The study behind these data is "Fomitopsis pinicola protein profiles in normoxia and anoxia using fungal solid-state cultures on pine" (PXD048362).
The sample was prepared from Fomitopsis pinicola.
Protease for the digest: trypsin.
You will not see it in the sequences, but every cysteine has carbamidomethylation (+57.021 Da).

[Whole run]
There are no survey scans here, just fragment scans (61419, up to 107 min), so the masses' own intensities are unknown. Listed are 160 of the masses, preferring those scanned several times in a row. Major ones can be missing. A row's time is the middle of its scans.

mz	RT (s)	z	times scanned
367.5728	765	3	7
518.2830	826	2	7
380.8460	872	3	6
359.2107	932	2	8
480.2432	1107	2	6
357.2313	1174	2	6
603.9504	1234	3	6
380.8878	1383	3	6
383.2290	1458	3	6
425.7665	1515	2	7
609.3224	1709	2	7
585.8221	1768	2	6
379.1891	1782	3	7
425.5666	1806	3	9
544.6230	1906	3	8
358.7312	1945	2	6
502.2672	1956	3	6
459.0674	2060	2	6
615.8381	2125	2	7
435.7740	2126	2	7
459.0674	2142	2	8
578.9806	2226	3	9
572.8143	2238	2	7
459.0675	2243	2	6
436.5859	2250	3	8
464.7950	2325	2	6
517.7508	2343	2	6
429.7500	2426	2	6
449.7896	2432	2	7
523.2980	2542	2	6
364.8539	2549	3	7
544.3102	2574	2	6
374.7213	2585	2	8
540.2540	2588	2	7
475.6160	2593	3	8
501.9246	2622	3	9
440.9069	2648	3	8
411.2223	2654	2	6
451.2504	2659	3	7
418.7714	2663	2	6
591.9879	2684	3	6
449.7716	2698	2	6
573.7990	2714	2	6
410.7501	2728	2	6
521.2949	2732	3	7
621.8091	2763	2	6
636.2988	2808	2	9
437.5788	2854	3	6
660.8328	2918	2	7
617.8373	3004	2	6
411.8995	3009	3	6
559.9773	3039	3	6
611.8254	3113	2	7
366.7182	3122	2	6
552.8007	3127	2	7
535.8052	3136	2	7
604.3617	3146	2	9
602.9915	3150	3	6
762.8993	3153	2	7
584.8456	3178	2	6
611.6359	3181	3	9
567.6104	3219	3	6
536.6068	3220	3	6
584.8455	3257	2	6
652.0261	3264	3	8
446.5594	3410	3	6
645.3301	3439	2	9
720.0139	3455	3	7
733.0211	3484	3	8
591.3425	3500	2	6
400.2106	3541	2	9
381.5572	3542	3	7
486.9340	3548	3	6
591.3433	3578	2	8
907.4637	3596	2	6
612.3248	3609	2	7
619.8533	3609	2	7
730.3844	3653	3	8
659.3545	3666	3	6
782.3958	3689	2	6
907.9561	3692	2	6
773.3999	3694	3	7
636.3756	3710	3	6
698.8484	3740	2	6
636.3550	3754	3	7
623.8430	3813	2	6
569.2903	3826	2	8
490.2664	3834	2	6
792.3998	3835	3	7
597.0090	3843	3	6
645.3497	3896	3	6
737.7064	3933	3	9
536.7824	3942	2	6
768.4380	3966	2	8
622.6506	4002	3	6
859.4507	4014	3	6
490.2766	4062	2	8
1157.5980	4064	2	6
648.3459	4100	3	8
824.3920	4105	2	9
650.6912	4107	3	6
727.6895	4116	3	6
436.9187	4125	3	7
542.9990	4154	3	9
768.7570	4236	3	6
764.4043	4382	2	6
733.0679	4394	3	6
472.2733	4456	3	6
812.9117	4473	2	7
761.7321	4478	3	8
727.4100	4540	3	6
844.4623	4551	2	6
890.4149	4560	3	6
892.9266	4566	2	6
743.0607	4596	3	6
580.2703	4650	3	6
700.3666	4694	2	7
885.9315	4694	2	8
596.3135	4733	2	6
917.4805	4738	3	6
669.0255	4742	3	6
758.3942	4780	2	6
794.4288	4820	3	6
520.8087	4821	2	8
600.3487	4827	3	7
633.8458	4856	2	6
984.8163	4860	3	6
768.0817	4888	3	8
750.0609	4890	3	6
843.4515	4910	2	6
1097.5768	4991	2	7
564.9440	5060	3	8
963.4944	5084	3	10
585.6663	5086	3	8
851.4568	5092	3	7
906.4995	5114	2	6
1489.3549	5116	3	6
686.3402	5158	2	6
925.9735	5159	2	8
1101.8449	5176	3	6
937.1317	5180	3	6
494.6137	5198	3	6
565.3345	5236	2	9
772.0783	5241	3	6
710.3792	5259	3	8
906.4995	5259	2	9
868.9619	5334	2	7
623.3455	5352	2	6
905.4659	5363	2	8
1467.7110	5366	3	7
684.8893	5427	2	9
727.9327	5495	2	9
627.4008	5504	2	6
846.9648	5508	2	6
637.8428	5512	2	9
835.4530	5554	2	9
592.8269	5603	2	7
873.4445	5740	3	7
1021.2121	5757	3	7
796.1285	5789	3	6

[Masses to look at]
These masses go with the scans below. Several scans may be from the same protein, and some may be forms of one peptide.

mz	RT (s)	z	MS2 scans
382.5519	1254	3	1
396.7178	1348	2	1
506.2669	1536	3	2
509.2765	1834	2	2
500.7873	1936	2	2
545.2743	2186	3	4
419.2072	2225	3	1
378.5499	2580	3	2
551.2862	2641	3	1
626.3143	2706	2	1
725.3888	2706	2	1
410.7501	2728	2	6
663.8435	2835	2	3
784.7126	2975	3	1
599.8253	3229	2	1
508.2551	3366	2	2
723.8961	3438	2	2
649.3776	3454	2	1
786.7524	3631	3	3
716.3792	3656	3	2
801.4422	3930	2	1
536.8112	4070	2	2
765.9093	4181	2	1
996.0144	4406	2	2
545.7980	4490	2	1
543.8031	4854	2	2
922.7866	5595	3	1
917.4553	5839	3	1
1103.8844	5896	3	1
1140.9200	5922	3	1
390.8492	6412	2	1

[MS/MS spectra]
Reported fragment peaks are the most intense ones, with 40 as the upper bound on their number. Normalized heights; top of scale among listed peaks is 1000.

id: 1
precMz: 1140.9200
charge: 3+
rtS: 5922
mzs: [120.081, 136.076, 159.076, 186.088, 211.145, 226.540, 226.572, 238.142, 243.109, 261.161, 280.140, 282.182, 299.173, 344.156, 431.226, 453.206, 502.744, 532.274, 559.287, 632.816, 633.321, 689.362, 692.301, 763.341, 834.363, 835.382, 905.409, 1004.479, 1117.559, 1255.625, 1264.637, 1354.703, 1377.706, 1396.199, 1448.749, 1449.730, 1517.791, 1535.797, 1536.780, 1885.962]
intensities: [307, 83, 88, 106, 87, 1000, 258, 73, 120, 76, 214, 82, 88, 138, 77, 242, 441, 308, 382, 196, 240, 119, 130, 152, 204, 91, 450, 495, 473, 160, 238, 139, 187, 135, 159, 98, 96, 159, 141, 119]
Peak labels: 431.226 [y5]; 532.274 [y6]; 1255.625 [y13]; 1354.703 [y14]; 1885.962 [y19]; 280.140 [b3]; 692.301 [b7]; 763.341 [b8]; 834.363 [b9]; 905.409 [b10]; 453.206 [b10^2]; 1004.479 [b11]; 502.744 [b11^2]; 1117.559 [b12]; 559.287 [b12^2]; 1264.637 [b13]; 632.816 [b13^2]; 1377.706 [b14]; 689.362 [b14^2]; 1448.749 [b15]; 1535.797 [b16]; 299.173 [y3-H2O]; 1517.791 [b16-H2O]; 159.076 [int. AS]; 186.088 [int. GQ]; 211.145 [int. PL]; 243.109 [int. GGQ]; 261.161 [int. LF]; 282.182 [int. PLA]; 344.156 [int. TGGQ]; 120.081 [Imm-F]; 136.076 [Imm-Y]; 633.321 [b13^2 iso1]
Proposed sequence: AAHPDEAAAAVLFLASPLASYVSGHTLEVTGGQGI (confidence 90%)

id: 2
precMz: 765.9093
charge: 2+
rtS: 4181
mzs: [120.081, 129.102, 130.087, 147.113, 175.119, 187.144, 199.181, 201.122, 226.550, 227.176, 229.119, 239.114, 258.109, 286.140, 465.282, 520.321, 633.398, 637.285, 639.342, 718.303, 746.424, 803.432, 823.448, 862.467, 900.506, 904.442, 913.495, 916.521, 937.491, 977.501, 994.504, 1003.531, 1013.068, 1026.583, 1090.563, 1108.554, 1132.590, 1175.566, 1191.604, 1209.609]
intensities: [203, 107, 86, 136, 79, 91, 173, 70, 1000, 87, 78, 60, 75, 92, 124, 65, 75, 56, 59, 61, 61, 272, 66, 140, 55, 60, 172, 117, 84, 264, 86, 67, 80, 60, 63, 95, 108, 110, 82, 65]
Peak labels: 175.119 [y1]; 746.424 [y8]; 803.432 [y9]; 916.521 [y10]; 1132.590 [y12]; 229.119 [b2]; 286.140 [b3]; 201.122 [a2]
Proposed sequence: LDGLDTLGSTAGAIAR (confidence 90%)

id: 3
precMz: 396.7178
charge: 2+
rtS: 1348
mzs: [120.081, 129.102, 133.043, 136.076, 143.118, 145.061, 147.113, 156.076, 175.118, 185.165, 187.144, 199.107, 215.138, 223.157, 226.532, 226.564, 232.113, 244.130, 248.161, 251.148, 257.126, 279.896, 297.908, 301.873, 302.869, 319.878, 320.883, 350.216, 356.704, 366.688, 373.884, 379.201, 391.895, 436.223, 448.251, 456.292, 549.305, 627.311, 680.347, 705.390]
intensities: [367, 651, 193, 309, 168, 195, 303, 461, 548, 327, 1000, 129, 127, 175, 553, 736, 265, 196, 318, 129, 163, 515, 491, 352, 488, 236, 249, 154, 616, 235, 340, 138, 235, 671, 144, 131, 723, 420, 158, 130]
Peak labels: 147.113 [y1]; 248.161 [y2]; 379.201 [y3]; 436.223 [y4]; 549.305 [y5]; 705.390 [y7]; 145.061 [b2]; 244.130 [b3]; 129.102 [y1-H2O]
Proposed sequence: SGVIGMTK (confidence 99%)

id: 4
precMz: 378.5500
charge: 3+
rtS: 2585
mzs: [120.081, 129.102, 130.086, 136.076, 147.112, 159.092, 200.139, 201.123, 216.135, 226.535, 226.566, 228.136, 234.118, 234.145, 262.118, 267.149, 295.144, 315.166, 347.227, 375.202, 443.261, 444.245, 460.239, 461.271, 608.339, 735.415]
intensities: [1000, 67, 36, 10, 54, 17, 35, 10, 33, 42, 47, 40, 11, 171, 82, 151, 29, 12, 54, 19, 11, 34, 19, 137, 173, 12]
Peak labels: no ion series assigned
Proposed sequence: unidentified

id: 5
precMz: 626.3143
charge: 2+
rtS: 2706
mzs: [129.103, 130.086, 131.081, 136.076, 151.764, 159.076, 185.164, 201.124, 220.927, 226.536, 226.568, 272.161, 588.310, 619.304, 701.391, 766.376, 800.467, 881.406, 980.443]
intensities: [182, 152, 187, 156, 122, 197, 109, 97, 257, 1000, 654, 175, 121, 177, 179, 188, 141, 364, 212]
Peak labels: 766.376 [y7]; 881.406 [y8]; 159.076 [b2]; 129.103 [y1-H2O]; 130.086 [y1-NH3]; 201.124 [y2-NH3]; 131.081 [a2]
Proposed sequence: GTVIDTFEGNAK (confidence 90%)

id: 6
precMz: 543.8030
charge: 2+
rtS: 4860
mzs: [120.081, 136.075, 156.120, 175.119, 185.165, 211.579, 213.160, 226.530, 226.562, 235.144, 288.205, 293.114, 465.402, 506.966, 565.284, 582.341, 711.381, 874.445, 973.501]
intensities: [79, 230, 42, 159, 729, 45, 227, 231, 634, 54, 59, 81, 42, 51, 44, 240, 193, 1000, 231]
Peak labels: 175.119 [y1]; 288.205 [y2]; 582.341 [y4]; 711.381 [y5]; 874.445 [y6]; 213.160 [b2]; 185.165 [a2]; 293.114 [int. YE]; 120.081 [Imm-F]; 136.075 [Imm-Y]
Proposed sequence: IVYEFFLR (confidence 99%)

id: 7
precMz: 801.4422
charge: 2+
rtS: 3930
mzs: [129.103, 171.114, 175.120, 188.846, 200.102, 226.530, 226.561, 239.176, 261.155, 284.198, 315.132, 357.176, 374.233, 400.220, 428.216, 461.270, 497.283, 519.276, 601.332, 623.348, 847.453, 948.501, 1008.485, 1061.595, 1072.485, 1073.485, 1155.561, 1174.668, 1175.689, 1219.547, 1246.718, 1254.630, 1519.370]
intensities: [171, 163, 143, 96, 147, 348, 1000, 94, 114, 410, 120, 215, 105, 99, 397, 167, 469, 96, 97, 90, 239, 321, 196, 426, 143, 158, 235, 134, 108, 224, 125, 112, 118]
Peak labels: 261.155 [y2]; 374.233 [y3]; 461.270 [y4]; 847.453 [y8]; 948.501 [y9]; 1061.595 [y10]; 1174.668 [y11]; 623.348 [y12^2]; 357.176 [b3]; 428.216 [b4]; 129.103 [y1-H2O]; 400.220 [a4]; 315.132 [int. DQA]
Proposed sequence: IDQAILTGE(me)SVSINK (confidence 85%)

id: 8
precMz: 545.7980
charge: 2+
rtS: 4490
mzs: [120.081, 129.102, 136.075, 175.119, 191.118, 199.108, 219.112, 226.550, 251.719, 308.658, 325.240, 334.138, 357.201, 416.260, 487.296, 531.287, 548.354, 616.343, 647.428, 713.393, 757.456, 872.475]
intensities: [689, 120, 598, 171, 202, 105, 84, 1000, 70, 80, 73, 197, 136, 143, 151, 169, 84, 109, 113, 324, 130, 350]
Peak labels: 175.119 [y1]; 416.260 [y4]; 531.287 [y5]; 757.456 [y7]; 872.475 [y8]; 219.112 [b2]; 334.138 [b3]; 191.118 [a2]; 120.081 [Imm-F]
Proposed sequence: FADILDAVAR (confidence 99%)

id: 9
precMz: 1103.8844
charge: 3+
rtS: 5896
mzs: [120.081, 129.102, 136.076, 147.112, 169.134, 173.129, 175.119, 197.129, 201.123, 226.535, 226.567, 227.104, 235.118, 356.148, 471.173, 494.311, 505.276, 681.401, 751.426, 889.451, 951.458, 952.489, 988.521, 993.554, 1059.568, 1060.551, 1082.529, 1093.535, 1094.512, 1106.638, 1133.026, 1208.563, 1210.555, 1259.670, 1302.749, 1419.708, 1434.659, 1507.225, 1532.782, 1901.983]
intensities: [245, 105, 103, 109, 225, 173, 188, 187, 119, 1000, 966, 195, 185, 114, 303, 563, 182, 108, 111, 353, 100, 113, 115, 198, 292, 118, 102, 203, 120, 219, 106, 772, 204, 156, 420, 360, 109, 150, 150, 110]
Peak labels: 147.112 [y1]; 494.311 [y4]; 751.426 [y6]; 993.554 [y8]; 1106.638 [y9]; 1302.749 [y11]; 1901.983 [y16]; 1082.529 [y18^2]; 201.123 [b2]; 129.102 [y1-H2O]; 173.129 [a2]; 356.148 [int. PEE]; 471.173 [int. DPEE]; 505.276 [int. PPPVN]; 120.081 [Imm-F]
Proposed sequence: SIPPPVNPTGDAFDPEEDEPVLELAWPHLK (confidence 90%)

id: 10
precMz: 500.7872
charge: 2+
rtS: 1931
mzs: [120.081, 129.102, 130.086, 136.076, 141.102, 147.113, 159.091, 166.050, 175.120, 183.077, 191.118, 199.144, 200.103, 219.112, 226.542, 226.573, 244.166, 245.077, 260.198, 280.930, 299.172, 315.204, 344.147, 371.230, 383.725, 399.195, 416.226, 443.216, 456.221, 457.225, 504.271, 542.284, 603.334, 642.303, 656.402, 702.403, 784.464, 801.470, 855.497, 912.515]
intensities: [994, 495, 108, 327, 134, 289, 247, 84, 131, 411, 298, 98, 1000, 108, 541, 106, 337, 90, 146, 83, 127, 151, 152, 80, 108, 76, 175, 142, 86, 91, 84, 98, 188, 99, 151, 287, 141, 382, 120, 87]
Peak labels: 147.113 [y1]; 260.198 [y2]; 504.271 [y4]; 603.334 [y5]; 702.403 [y6]; 801.470 [y7]; 200.103 [b2]; 299.172 [b3]; 129.102 [y1-H2O]; 130.086 [y1-NH3]; 371.230 [y3-H2O]; 912.515 [y8-NH3]; 183.077 [b2-NH3]; 344.147 [int. VDE]; 443.216 [int. VVDE]
Proposed sequence: AQVVVDEIK (confidence 99%)

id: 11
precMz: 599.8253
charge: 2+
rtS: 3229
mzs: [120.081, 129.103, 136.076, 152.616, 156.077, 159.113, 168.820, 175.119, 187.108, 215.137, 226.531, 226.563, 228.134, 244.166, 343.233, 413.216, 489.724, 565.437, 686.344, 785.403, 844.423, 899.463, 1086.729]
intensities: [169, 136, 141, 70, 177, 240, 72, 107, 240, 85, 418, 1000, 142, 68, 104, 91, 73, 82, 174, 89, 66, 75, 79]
Peak labels: 156.077 [y1]; 413.216 [y4]; 686.344 [y7]; 785.403 [y8]; 899.463 [y9]; 187.108 [b2]; 159.113 [a2]
Proposed sequence: SVINVSSVSGLH (confidence 99%)

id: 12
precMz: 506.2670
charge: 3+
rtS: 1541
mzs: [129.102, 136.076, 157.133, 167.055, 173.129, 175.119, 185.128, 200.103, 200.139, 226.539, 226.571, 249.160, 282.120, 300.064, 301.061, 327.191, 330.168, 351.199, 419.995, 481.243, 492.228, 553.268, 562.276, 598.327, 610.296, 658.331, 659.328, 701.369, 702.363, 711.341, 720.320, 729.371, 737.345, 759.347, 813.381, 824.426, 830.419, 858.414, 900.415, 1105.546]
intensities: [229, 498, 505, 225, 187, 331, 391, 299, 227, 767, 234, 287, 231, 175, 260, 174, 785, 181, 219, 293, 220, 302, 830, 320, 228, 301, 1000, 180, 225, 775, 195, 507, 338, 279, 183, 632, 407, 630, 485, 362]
Peak labels: 175.119 [y1]; 610.296 [y5]; 711.341 [y6]; 824.426 [y7]; 481.243 [y8^2]; 1105.546 [y10]; 553.268 [y10^2]; 702.363 [y13^2]; 185.128 [b2]; 658.331 [y12-NH3^2]; 157.133 [a2]; 282.120 [int. SGH]; 136.076 [Imm-Y]
Proposed sequence: LAQVSGHLTNTYGR (confidence 99%)

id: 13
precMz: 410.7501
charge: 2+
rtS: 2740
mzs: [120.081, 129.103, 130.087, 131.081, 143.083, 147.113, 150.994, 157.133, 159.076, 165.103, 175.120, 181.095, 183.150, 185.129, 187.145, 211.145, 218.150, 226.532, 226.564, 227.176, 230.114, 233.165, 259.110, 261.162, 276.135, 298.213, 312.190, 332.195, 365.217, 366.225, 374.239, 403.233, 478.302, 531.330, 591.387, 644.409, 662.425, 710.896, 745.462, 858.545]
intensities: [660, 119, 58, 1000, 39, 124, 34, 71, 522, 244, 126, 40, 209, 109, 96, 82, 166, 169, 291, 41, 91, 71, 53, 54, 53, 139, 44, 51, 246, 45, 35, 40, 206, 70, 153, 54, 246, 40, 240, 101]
Peak labels: 147.113 [y1]; 218.150 [y2]; 365.217 [y3]; 478.302 [y4]; 591.387 [y5]; 662.425 [y6]; 159.076 [b2]; 230.114 [b3]; 129.103 [y1-H2O]; 130.087 [y1-NH3]; 131.081 [a2]; 143.083 [int. AA]; 157.133 [int. AL-CO]; 185.129 [int. AL]; 227.176 [int. LL]; 233.165 [int. LF-CO]; 261.162 [int. LF]; 298.213 [int. ALL]; 332.195 [int. LFA]; 120.081 [Imm-F]
Proposed sequence: SAALLFAK (confidence 99%)
Looks chimeric with: FQPLTLEVKR [z=3] - 175.120 [y1]; 276.135 [b2]; 531.330 [y4]; 644.409 [y5]; 745.462 [y6]; 858.545 [y7]

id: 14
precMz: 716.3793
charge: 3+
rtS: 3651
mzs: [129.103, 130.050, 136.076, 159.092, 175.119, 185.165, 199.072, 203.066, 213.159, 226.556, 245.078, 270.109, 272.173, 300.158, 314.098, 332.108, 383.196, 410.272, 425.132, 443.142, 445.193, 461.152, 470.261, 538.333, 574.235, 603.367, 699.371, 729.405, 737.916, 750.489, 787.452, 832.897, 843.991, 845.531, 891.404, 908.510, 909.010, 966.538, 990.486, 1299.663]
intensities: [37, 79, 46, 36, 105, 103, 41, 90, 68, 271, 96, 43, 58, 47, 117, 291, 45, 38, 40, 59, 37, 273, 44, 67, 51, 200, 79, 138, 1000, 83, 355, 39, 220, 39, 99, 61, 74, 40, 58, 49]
Peak labels: 175.119 [y1]; 603.367 [y11^2]; 737.916 [y14^2]; 787.452 [y15^2]; 843.991 [y16^2]; 908.510 [y17^2]; 130.050 [b1]; 332.108 [b3]; 461.152 [b4]; 574.235 [b5]; 729.405 [y14-NH3^2]; 199.072 [b2-H2O]; 314.098 [b3-H2O]; 443.142 [b4-H2O]; 185.165 [int. IV-CO]; 203.066 [int. SD]; 213.159 [int. IV]; 245.078 [int. DE]; 270.109 [int. PGD]; 383.196 [int. PGDI]; 445.193 [int. SDEI]; 909.010 [y17^2 iso1]
Proposed sequence: (ac)-SSDEIVPGDIVAVNHAGIRR (confidence 90%)

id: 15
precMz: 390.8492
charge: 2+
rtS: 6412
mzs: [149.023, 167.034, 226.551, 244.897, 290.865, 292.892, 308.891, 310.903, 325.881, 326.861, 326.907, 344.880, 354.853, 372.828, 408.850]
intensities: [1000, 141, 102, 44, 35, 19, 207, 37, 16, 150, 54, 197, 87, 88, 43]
Peak labels: no ion series assigned
Proposed sequence: unknown

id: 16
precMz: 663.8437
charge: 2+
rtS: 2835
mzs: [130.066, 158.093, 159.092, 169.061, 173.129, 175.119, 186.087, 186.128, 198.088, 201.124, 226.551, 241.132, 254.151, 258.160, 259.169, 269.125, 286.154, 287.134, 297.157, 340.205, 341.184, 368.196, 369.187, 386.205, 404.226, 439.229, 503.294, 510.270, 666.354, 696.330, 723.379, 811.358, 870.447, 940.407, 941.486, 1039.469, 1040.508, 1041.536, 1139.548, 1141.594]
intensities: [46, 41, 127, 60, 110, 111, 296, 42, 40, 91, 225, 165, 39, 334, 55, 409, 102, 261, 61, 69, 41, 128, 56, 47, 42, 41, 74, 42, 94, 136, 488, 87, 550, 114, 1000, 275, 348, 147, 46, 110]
Peak labels: 175.119 [y1]; 404.226 [y3]; 503.294 [y4]; 666.354 [y5]; 723.379 [y6]; 870.447 [y7]; 941.486 [y8]; 1141.594 [y10]; 186.087 [b2]; 287.134 [b3]; 386.205 [b4]; 169.061 [b2-NH3]; 269.125 [b3-H2O]; 368.196 [b4-H2O]; 439.229 [b5-H2O]; 158.093 [a2]; 173.129 [int. TV-CO]; 201.124 [int. TV]
Proposed sequence: ANTVAFGYVQTR (confidence 99%)
Looks chimeric with: WVVEDGEYTAR [z=2] - 286.154 [b2]; 510.270 [y4]; 696.330 [y6]; 811.358 [y7]; 940.407 [y8]; 1039.469 [y9]

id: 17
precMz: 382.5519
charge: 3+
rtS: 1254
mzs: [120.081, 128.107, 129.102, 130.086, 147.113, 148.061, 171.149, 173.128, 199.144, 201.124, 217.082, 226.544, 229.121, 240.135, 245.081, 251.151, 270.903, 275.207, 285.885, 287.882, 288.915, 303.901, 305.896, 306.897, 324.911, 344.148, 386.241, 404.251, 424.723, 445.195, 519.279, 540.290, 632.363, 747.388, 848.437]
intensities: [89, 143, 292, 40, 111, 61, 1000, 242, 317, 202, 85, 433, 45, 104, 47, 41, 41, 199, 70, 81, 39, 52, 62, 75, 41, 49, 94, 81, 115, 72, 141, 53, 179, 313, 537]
Peak labels: 147.113 [y1]; 275.207 [y2]; 404.251 [y3]; 519.279 [y4]; 632.363 [y5]; 747.388 [y6]; 848.437 [y7]; 424.723 [y7^2]; 199.144 [b2]; 129.102 [y1-H2O]; 130.086 [y1-NH3]; 386.241 [y3-H2O]; 171.149 [a2]; 173.128 [int. VT-CO]; 201.124 [int. VT]; 217.082 [int. TD]; 229.121 [int. DL]; 344.148 [int. DLD]; 445.195 [int. TDLD]
Proposed sequence: VVVTDLDEKK (confidence 99%)

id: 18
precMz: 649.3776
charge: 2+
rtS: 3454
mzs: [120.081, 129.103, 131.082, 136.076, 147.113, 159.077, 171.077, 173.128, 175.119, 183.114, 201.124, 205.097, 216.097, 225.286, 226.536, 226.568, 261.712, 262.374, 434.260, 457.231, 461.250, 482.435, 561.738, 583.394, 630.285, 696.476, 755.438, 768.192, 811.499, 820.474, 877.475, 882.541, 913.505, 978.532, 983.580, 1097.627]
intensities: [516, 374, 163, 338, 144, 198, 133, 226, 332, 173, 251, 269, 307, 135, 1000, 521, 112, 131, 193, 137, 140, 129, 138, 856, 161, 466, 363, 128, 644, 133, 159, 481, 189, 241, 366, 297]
Peak labels: 175.119 [y1]; 583.394 [y5]; 696.476 [y6]; 811.499 [y7]; 882.541 [y8]; 983.580 [y9]; 1097.627 [y10]; 201.124 [b2]; 183.114 [b2-H2O]; 173.128 [a2]
Proposed sequence: VTNTADIPVVLR (confidence 99%)

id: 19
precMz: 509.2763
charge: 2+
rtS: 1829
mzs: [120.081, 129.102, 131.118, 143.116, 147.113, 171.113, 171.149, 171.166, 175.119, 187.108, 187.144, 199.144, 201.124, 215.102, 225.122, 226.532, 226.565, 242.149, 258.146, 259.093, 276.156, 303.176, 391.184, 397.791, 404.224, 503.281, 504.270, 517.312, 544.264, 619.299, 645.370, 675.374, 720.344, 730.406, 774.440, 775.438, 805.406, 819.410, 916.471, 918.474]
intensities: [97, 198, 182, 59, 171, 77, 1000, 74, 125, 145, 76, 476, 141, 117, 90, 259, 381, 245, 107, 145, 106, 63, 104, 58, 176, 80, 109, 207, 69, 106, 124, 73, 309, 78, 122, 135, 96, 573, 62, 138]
Relative to scan 17, the neutral mass is about 128.10 Da lighter. The peaks in common include scan 17's b2 and y1. Shifted by that mass: scan 17's y3 to 276.156 (y2 here), y4 to 391.184 (y3 here), y5 to 504.270 (y4 here), y6 to 619.299 (y5 here), y7 to 720.344 (y6 here).
Peak labels: 147.113 [y1]; 276.156 [y2]; 391.184 [y3]; 504.270 [y4]; 619.299 [y5]; 720.344 [y6]; 819.410 [y7]; 918.474 [y8]; 199.144 [b2]; 129.102 [y1-H2O]; 258.146 [y2-H2O]; 171.149 [a2]; 201.124 [int. VT]
Proposed sequence: VVVTDLDEK (confidence 99%)

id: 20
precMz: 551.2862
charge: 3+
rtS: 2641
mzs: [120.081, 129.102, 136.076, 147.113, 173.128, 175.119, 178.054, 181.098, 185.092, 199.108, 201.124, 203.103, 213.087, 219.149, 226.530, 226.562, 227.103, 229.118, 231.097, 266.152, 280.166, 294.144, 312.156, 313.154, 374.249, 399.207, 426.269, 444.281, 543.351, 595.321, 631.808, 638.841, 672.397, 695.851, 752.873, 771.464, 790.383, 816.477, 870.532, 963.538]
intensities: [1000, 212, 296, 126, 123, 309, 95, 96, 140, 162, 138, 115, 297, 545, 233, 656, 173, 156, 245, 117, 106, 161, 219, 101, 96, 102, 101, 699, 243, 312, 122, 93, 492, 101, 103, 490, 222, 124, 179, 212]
Peak labels: 175.119 [y1]; 374.249 [y3]; 816.477 [y7]; 963.538 [y8]; 595.321 [y10^2]; 638.841 [y11^2]; 219.149 [a2]; 120.081 [Imm-F]
Proposed sequence: FVESPEFNTNLAKR (confidence 90%)
Looks chimeric with: ETVVEVPTVK [z=2] - 147.113 [y1]; 231.097 [b2]; 444.281 [y4]; 543.351 [y5]; 672.397 [y6]; 771.464 [y7]; 870.532 [y8]

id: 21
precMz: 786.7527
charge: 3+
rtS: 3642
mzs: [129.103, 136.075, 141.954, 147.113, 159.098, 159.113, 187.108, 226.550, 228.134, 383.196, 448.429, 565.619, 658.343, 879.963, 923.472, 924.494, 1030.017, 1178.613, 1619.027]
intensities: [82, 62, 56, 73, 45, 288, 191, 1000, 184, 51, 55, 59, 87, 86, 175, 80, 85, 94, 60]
Peak labels: 147.113 [y1]; 1178.613 [y12]; 658.343 [y13^2]; 879.963 [y18^2]; 923.472 [y19^2]; 187.108 [b2]; 129.103 [y1-H2O]; 159.113 [a2]; 228.134 [int. IN]; 136.075 [Imm-Y]
Proposed sequence: SVINVSSVSGLHGSVGQINYAAAK (confidence 90%)

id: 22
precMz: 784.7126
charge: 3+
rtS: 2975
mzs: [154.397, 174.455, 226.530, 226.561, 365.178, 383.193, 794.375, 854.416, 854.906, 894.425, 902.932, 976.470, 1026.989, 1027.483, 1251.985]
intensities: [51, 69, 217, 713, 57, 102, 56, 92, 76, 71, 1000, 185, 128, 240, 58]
Peak labels: 794.375 [y7]; 854.416 [y16^2]; 902.932 [y17^2]; 976.470 [y18^2]; 1026.989 [y19^2]; 894.425 [y17-NH3^2]; 383.193 [b4-H2O]; 1027.483 [y19^2 iso1]
Proposed sequence: EGLTFPAQTRPSSGEGFSEAQR (confidence 60%)

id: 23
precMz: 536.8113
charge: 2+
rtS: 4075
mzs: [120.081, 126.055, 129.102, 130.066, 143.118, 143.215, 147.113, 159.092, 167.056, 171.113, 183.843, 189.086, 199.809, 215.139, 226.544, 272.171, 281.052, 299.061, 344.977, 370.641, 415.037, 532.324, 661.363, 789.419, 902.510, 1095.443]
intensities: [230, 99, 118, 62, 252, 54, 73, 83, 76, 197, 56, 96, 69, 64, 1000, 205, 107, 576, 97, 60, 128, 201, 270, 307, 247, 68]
Peak labels: 272.171 [y2]; 532.324 [y4]; 661.363 [y5]; 789.419 [y6]; 902.510 [y7]; 171.113 [b2]; 143.118 [a2]; 120.081 [Imm-F]
Proposed sequence: AVLQEFLPR (confidence 99%)

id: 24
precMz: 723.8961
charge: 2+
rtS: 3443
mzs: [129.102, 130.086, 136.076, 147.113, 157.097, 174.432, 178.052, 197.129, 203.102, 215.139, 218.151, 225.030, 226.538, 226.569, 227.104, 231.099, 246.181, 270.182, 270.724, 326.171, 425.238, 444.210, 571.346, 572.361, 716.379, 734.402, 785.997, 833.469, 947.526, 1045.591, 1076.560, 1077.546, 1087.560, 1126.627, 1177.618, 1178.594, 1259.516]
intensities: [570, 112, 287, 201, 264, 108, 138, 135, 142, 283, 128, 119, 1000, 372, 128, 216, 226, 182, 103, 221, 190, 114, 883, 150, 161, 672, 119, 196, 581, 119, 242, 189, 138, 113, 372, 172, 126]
Peak labels: 147.113 [y1]; 246.181 [y2]; 571.346 [y5]; 734.402 [y6]; 833.469 [y7]; 947.526 [y8]; 1076.560 [y9]; 1177.618 [y10]; 157.097 [b2]; 270.182 [b3]; 130.086 [y1-NH3]; 129.102 [a2]; 197.129 [int. IT-H2O]; 203.102 [int. TE-CO]; 215.139 [int. IT]; 227.104 [int. PE]; 231.099 [int. TE]; 326.171 [int. PEV]; 425.238 [int. PEVV]; 444.210 [int. TENV]; 136.076 [Imm-Y]
Proposed sequence: GVITENVYPEVVK (confidence 99%)

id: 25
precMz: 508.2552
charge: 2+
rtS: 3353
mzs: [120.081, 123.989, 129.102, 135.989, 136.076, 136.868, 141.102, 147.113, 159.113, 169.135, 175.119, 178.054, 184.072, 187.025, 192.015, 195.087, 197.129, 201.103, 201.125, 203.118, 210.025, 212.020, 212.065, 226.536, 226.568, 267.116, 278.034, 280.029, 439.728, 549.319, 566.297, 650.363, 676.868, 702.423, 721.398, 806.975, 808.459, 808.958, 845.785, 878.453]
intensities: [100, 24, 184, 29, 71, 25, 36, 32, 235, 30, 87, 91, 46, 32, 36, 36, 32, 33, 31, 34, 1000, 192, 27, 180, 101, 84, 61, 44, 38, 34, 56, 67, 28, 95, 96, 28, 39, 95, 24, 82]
Peak labels: 175.119 [y1]; 549.319 [y4]; 650.363 [y5]; 721.398 [y6]; 267.116 [a2]; 120.081 [Imm-F]
Proposed sequence: M(ox)FATNLFR (confidence 90%)

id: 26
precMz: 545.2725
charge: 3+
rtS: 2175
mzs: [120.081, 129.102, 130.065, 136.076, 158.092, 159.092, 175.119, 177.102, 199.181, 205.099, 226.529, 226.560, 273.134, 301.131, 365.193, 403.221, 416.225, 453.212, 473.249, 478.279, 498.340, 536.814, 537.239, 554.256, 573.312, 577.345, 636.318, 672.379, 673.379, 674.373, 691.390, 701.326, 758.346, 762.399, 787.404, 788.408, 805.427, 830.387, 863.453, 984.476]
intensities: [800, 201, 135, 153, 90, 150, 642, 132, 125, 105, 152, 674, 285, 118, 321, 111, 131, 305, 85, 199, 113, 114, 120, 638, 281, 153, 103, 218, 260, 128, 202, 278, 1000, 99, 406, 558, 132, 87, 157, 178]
Peak labels: 175.119 [y1]; 453.212 [y3]; 554.256 [y4]; 701.326 [y5]; 758.346 [y6]; 365.193 [b3]; 478.279 [b4]; 577.345 [b5]; 691.390 [b6]; 805.427 [b7]; 403.221 [b7^2]; 158.092 [y1-NH3]; 673.379 [b6-H2O]; 788.408 [b7-NH3]; 177.102 [int. GF-CO]; 205.099 [int. GF]; 120.081 [Imm-F]; 136.076 [Imm-Y]
Proposed sequence: LNHIVNNAGFTYDR (confidence 99%)

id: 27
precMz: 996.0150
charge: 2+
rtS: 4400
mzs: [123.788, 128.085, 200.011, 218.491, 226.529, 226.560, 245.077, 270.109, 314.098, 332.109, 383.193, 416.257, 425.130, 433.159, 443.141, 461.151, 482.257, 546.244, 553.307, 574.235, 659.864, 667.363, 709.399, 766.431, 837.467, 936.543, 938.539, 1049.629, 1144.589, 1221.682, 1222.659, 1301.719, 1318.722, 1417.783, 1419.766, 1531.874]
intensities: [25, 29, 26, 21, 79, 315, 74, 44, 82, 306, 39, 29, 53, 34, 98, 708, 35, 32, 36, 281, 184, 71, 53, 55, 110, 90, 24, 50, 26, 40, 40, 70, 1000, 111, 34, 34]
Relative to scan 14, the neutral mass is about 156.10 Da lighter. Shared peaks include scan 14's b3, b4 and b5. Shifted by that mass, divided by the ion's charge: that scan's y14^2 to 659.864 (y13^2 here), y15^2 to 709.399 (y14^2 here).
Peak labels: 416.257 [y4]; 667.363 [y6]; 766.431 [y7]; 837.467 [y8]; 936.543 [y9]; 1049.629 [y10]; 1318.722 [y13]; 659.864 [y13^2]; 1417.783 [y14]; 709.399 [y14^2]; 332.109 [b3]; 461.151 [b4]; 574.235 [b5]; 314.098 [b3-H2O]; 443.141 [b4-H2O]; 433.159 [a4]; 546.244 [a5]; 245.077 [int. DE]; 270.109 [int. PGD]; 383.193 [int. PGDI]; 482.257 [int. PGDIV]
Proposed sequence: (ac)-SSDEIVPGDIVAVNHAGIR (confidence 99%)

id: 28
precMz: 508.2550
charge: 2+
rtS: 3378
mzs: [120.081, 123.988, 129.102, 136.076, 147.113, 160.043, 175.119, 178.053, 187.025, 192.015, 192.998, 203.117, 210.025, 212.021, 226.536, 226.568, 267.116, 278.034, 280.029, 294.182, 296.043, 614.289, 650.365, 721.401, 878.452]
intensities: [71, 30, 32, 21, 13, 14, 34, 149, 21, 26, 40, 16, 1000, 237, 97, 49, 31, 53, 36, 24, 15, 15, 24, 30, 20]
The same precursor as scan 25 and at about the same time. Recurring here: that scan's y1, y5 and y6.
Peak labels: 175.119 [y1]; 650.365 [y5]; 721.401 [y6]; 267.116 [a2]; 120.081 [Imm-F]
Proposed sequence: M(ox)FATNLFR (confidence 90%)

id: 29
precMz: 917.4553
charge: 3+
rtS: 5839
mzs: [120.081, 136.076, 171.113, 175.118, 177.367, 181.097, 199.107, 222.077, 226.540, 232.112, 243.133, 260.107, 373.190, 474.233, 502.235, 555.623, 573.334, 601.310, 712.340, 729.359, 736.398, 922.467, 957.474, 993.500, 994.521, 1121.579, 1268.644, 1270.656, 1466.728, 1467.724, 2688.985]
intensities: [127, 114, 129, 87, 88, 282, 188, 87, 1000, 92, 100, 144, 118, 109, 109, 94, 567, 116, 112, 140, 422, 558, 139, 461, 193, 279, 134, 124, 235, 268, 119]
Peak labels: 175.118 [y1]; 573.334 [y5]; 736.398 [y6]; 922.467 [y7]; 993.500 [y8]; 1121.579 [y9]; 1268.644 [y10]; 1466.728 [y12]; 260.107 [b2]; 373.190 [b3]; 502.235 [b4]; 601.310 [b5]; 729.359 [b6]; 957.474 [b8]; 712.340 [b6-NH3]; 232.112 [a2]; 171.113 [int. PT-CO]; 181.097 [int. PT-H2O]; 199.107 [int. PT]; 243.133 [int. IE]; 474.233 [int. PTFQ]; 120.081 [Imm-F]; 136.076 [Imm-Y]; 1467.724 [y12 iso1]
Proposed sequence: QMIEVQLDPTEPTFQAWYPTVTR (confidence 99%)

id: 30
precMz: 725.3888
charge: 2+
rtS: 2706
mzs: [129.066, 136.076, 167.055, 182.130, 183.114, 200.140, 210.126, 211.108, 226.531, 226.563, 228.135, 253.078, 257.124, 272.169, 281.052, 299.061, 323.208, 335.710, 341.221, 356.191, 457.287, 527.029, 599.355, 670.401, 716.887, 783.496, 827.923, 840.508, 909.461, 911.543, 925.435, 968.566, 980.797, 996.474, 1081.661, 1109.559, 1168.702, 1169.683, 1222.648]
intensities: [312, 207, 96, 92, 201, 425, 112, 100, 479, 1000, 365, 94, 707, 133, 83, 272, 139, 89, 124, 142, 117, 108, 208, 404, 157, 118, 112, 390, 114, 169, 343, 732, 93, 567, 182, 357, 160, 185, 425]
Peak labels: 925.435 [y8]; 996.474 [y9]; 1109.559 [y10]; 1222.648 [y11]; 228.135 [b2]; 341.221 [b3]; 210.126 [b2-H2O]; 211.108 [b2-NH3]; 323.208 [b3-H2O]; 200.140 [a2]; 716.887 [prec-NH3^2]; 136.076 [Imm-Y]
Proposed sequence: QVIIATQYASEAR (confidence 75%); or QVILATQYASEAR (confidence 15%)
These differ only by I and L, which have the same mass.

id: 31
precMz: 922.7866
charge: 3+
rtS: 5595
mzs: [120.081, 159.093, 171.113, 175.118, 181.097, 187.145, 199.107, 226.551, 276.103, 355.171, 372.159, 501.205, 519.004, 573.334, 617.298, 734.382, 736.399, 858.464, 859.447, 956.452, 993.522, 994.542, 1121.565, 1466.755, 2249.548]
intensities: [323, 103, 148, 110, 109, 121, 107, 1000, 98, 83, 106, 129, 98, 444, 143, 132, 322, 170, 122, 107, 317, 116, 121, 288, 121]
Relative to scan 29, the neutral mass is about 15.99 Da heavier. Recurring here: that scan's y1, y5, y6, y8, y9 and y12. Moved by the same mass: scan 29's b2 to 276.103, b5 to 617.298.
Peak labels: 175.118 [y1]; 573.334 [y5]; 736.399 [y6]; 993.522 [y8]; 1121.565 [y9]; 1466.755 [y12]; 276.103 [b2]; 617.298 [b5]; 372.159 [b3-NH3]; 501.205 [b4-NH3]; 956.452 [b8-NH3]; 171.113 [int. PT-CO]; 181.097 [int. PT-H2O]; 199.107 [int. PT]; 120.081 [Imm-F]; 159.093 [Imm-W]
Proposed sequence: QM(ox)IEVQLDPTEPTFQAWYPTVTR (confidence 90%)

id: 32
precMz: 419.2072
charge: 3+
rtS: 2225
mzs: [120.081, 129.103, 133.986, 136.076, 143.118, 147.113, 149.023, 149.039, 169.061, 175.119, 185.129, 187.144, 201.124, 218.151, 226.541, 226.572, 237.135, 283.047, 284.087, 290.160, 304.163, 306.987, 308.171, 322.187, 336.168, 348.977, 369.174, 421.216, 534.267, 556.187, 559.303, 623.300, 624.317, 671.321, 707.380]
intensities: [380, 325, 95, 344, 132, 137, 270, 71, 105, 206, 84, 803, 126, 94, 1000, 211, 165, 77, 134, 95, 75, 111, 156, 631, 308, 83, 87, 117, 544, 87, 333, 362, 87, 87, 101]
Peak labels: 175.119 [y1]; 322.187 [y2]; 534.267 [y4]; 671.321 [y5]; 336.168 [y5^2]; 421.216 [y7^2]; 169.061 [b2-H2O]; 284.087 [b3-H2O]; 308.171 [int. AVH]; 120.081 [Imm-F]
Proposed sequence: EGDLAVHPDFR (confidence 99%)

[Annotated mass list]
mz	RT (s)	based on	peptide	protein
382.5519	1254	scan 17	VVVTDLDEKK	NAD-binding protein (S8E8I2)
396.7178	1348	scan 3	SGVIGMTK	NAD-binding protein (S8E8I2)
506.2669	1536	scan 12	LAQVSGHLTNTYGR	NAD-binding protein (S8E8I2)
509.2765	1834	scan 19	VVVTDLDEK	NAD-binding protein (S8E8I2)
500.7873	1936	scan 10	AQVVVDEIK	NAD-binding protein (S8E8I2)
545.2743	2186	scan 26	LNHIVNNAGFTYDR	NAD-binding protein (S8E8I2)
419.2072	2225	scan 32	EGDLAVHPDFR	ATPase dynein-related AAA domain-containing protein (S8FKT2)
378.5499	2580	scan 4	not assigned	-
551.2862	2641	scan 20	FVESPEFNTNLAKR	Protein phosphatase 2A regulatory B subunit (S8FYH2)
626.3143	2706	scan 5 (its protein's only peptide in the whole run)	GTVIDTFEGNAK	Major facilitator superfamily (MFS) profile domain-containing protein (S8EFP4) (rests on one peptide)
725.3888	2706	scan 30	QVIIATQYASEAR (I or L uncertain)	ATPase dynein-related AAA domain-containing protein (S8FKT2)
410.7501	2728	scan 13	SAALLFAK	NAD-binding protein (S8E8I2)
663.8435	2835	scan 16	ANTVAFGYVQTR	NAD-binding protein (S8E8I2)
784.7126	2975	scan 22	EGLTFPAQTRPSSGEGFSEAQR (uncertain)	ATPase dynein-related AAA domain-containing protein (S8FKT2), if the peptide is right
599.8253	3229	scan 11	SVINVSSVSGLH	NAD-binding protein (S8E8I2)
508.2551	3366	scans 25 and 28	M(ox)FATNLFR	Protein phosphatase 2A regulatory B subunit (S8FYH2)
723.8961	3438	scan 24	GVITENVYPEVVK	Protein phosphatase 2A regulatory B subunit (S8FYH2)
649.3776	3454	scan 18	VTNTADIPVVLR	ATPase dynein-related AAA domain-containing protein (S8FKT2)
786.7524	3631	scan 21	SVINVSSVSGLHGSVGQINYAAAK	NAD-binding protein (S8E8I2)
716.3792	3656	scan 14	(ac)-SSDEIVPGDIVAVNHAGIRR	Uncharacterized protein (S8FR84)
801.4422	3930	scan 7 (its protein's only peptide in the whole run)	IDQAILTGE(me)SVSINK	Calcium-transporting ATPase (A0A165MC96) (rests on one peptide)
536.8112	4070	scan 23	AVLQEFLPR	ATPase dynein-related AAA domain-containing protein (S8FKT2)
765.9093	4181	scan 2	LDGLDTLGSTAGAIAR	ATPase dynein-related AAA domain-containing protein (S8FKT2)
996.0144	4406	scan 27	(ac)-SSDEIVPGDIVAVNHAGIR	Uncharacterized protein (S8FR84)
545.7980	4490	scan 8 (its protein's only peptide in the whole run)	FADILDAVAR	Uncharacterized protein (S8E396) (rests on one peptide)
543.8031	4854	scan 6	IVYEFFLR	Protein phosphatase 2A regulatory B subunit (S8FYH2)
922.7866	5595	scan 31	QM(ox)IEVQLDPTEPTFQAWYPTVTR	Uncharacterized protein (S8FR84)
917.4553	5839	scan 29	QMIEVQLDPTEPTFQAWYPTVTR	Uncharacterized protein (S8FR84)
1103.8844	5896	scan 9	SIPPPVNPTGDAFDPEEDEPVLELAWPHLK	Protein phosphatase 2A regulatory B subunit (S8FYH2)
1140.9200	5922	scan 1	AAHPDEAAAAVLFLASPLASYVSGHTLEVTGGQGI	NAD-binding protein (S8E8I2)
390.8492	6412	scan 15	not assigned	-

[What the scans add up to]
- Scans 1, 3, 10, 11, 12, 13, 16, 17, 19, 21 and 26: 11 peptides of NAD-binding protein (FOMPIDRAFT_1024125, S8E8I2, Fomitopsis schrenkii). These scans cover residues 5-18, 37-44, 49-67, 100-113, 155-186, 199-210 and 250-284 of its 284 residues.
- Scans 2, 18, 23, 30 and 32: 5 peptides of ATPase dynein-related AAA domain-containing protein (FOMPIDRAFT_1119374, S8FKT2, Fomitopsis schrenkii). These scans cover residues 268-280, 524-539, 687-695, 907-917 and 1379-1390 of its 1399 residues. Scan 22 may belong here too.
- Scans 6, 9, 20, 24, 25 and 28: 5 peptides of Protein phosphatase 2A regulatory B subunit (FOMPIDRAFT_68442, S8FYH2, Fomitopsis schrenkii). These scans cover residues 82-154 of its 557 residues.
- Scans 14, 27, 29 and 31: 3 peptides of Uncharacterized protein (FOMPIDRAFT_1121847, S8FR84, Fomitopsis schrenkii). These scans cover residues 2-21 and 36-58 of its 82 residues.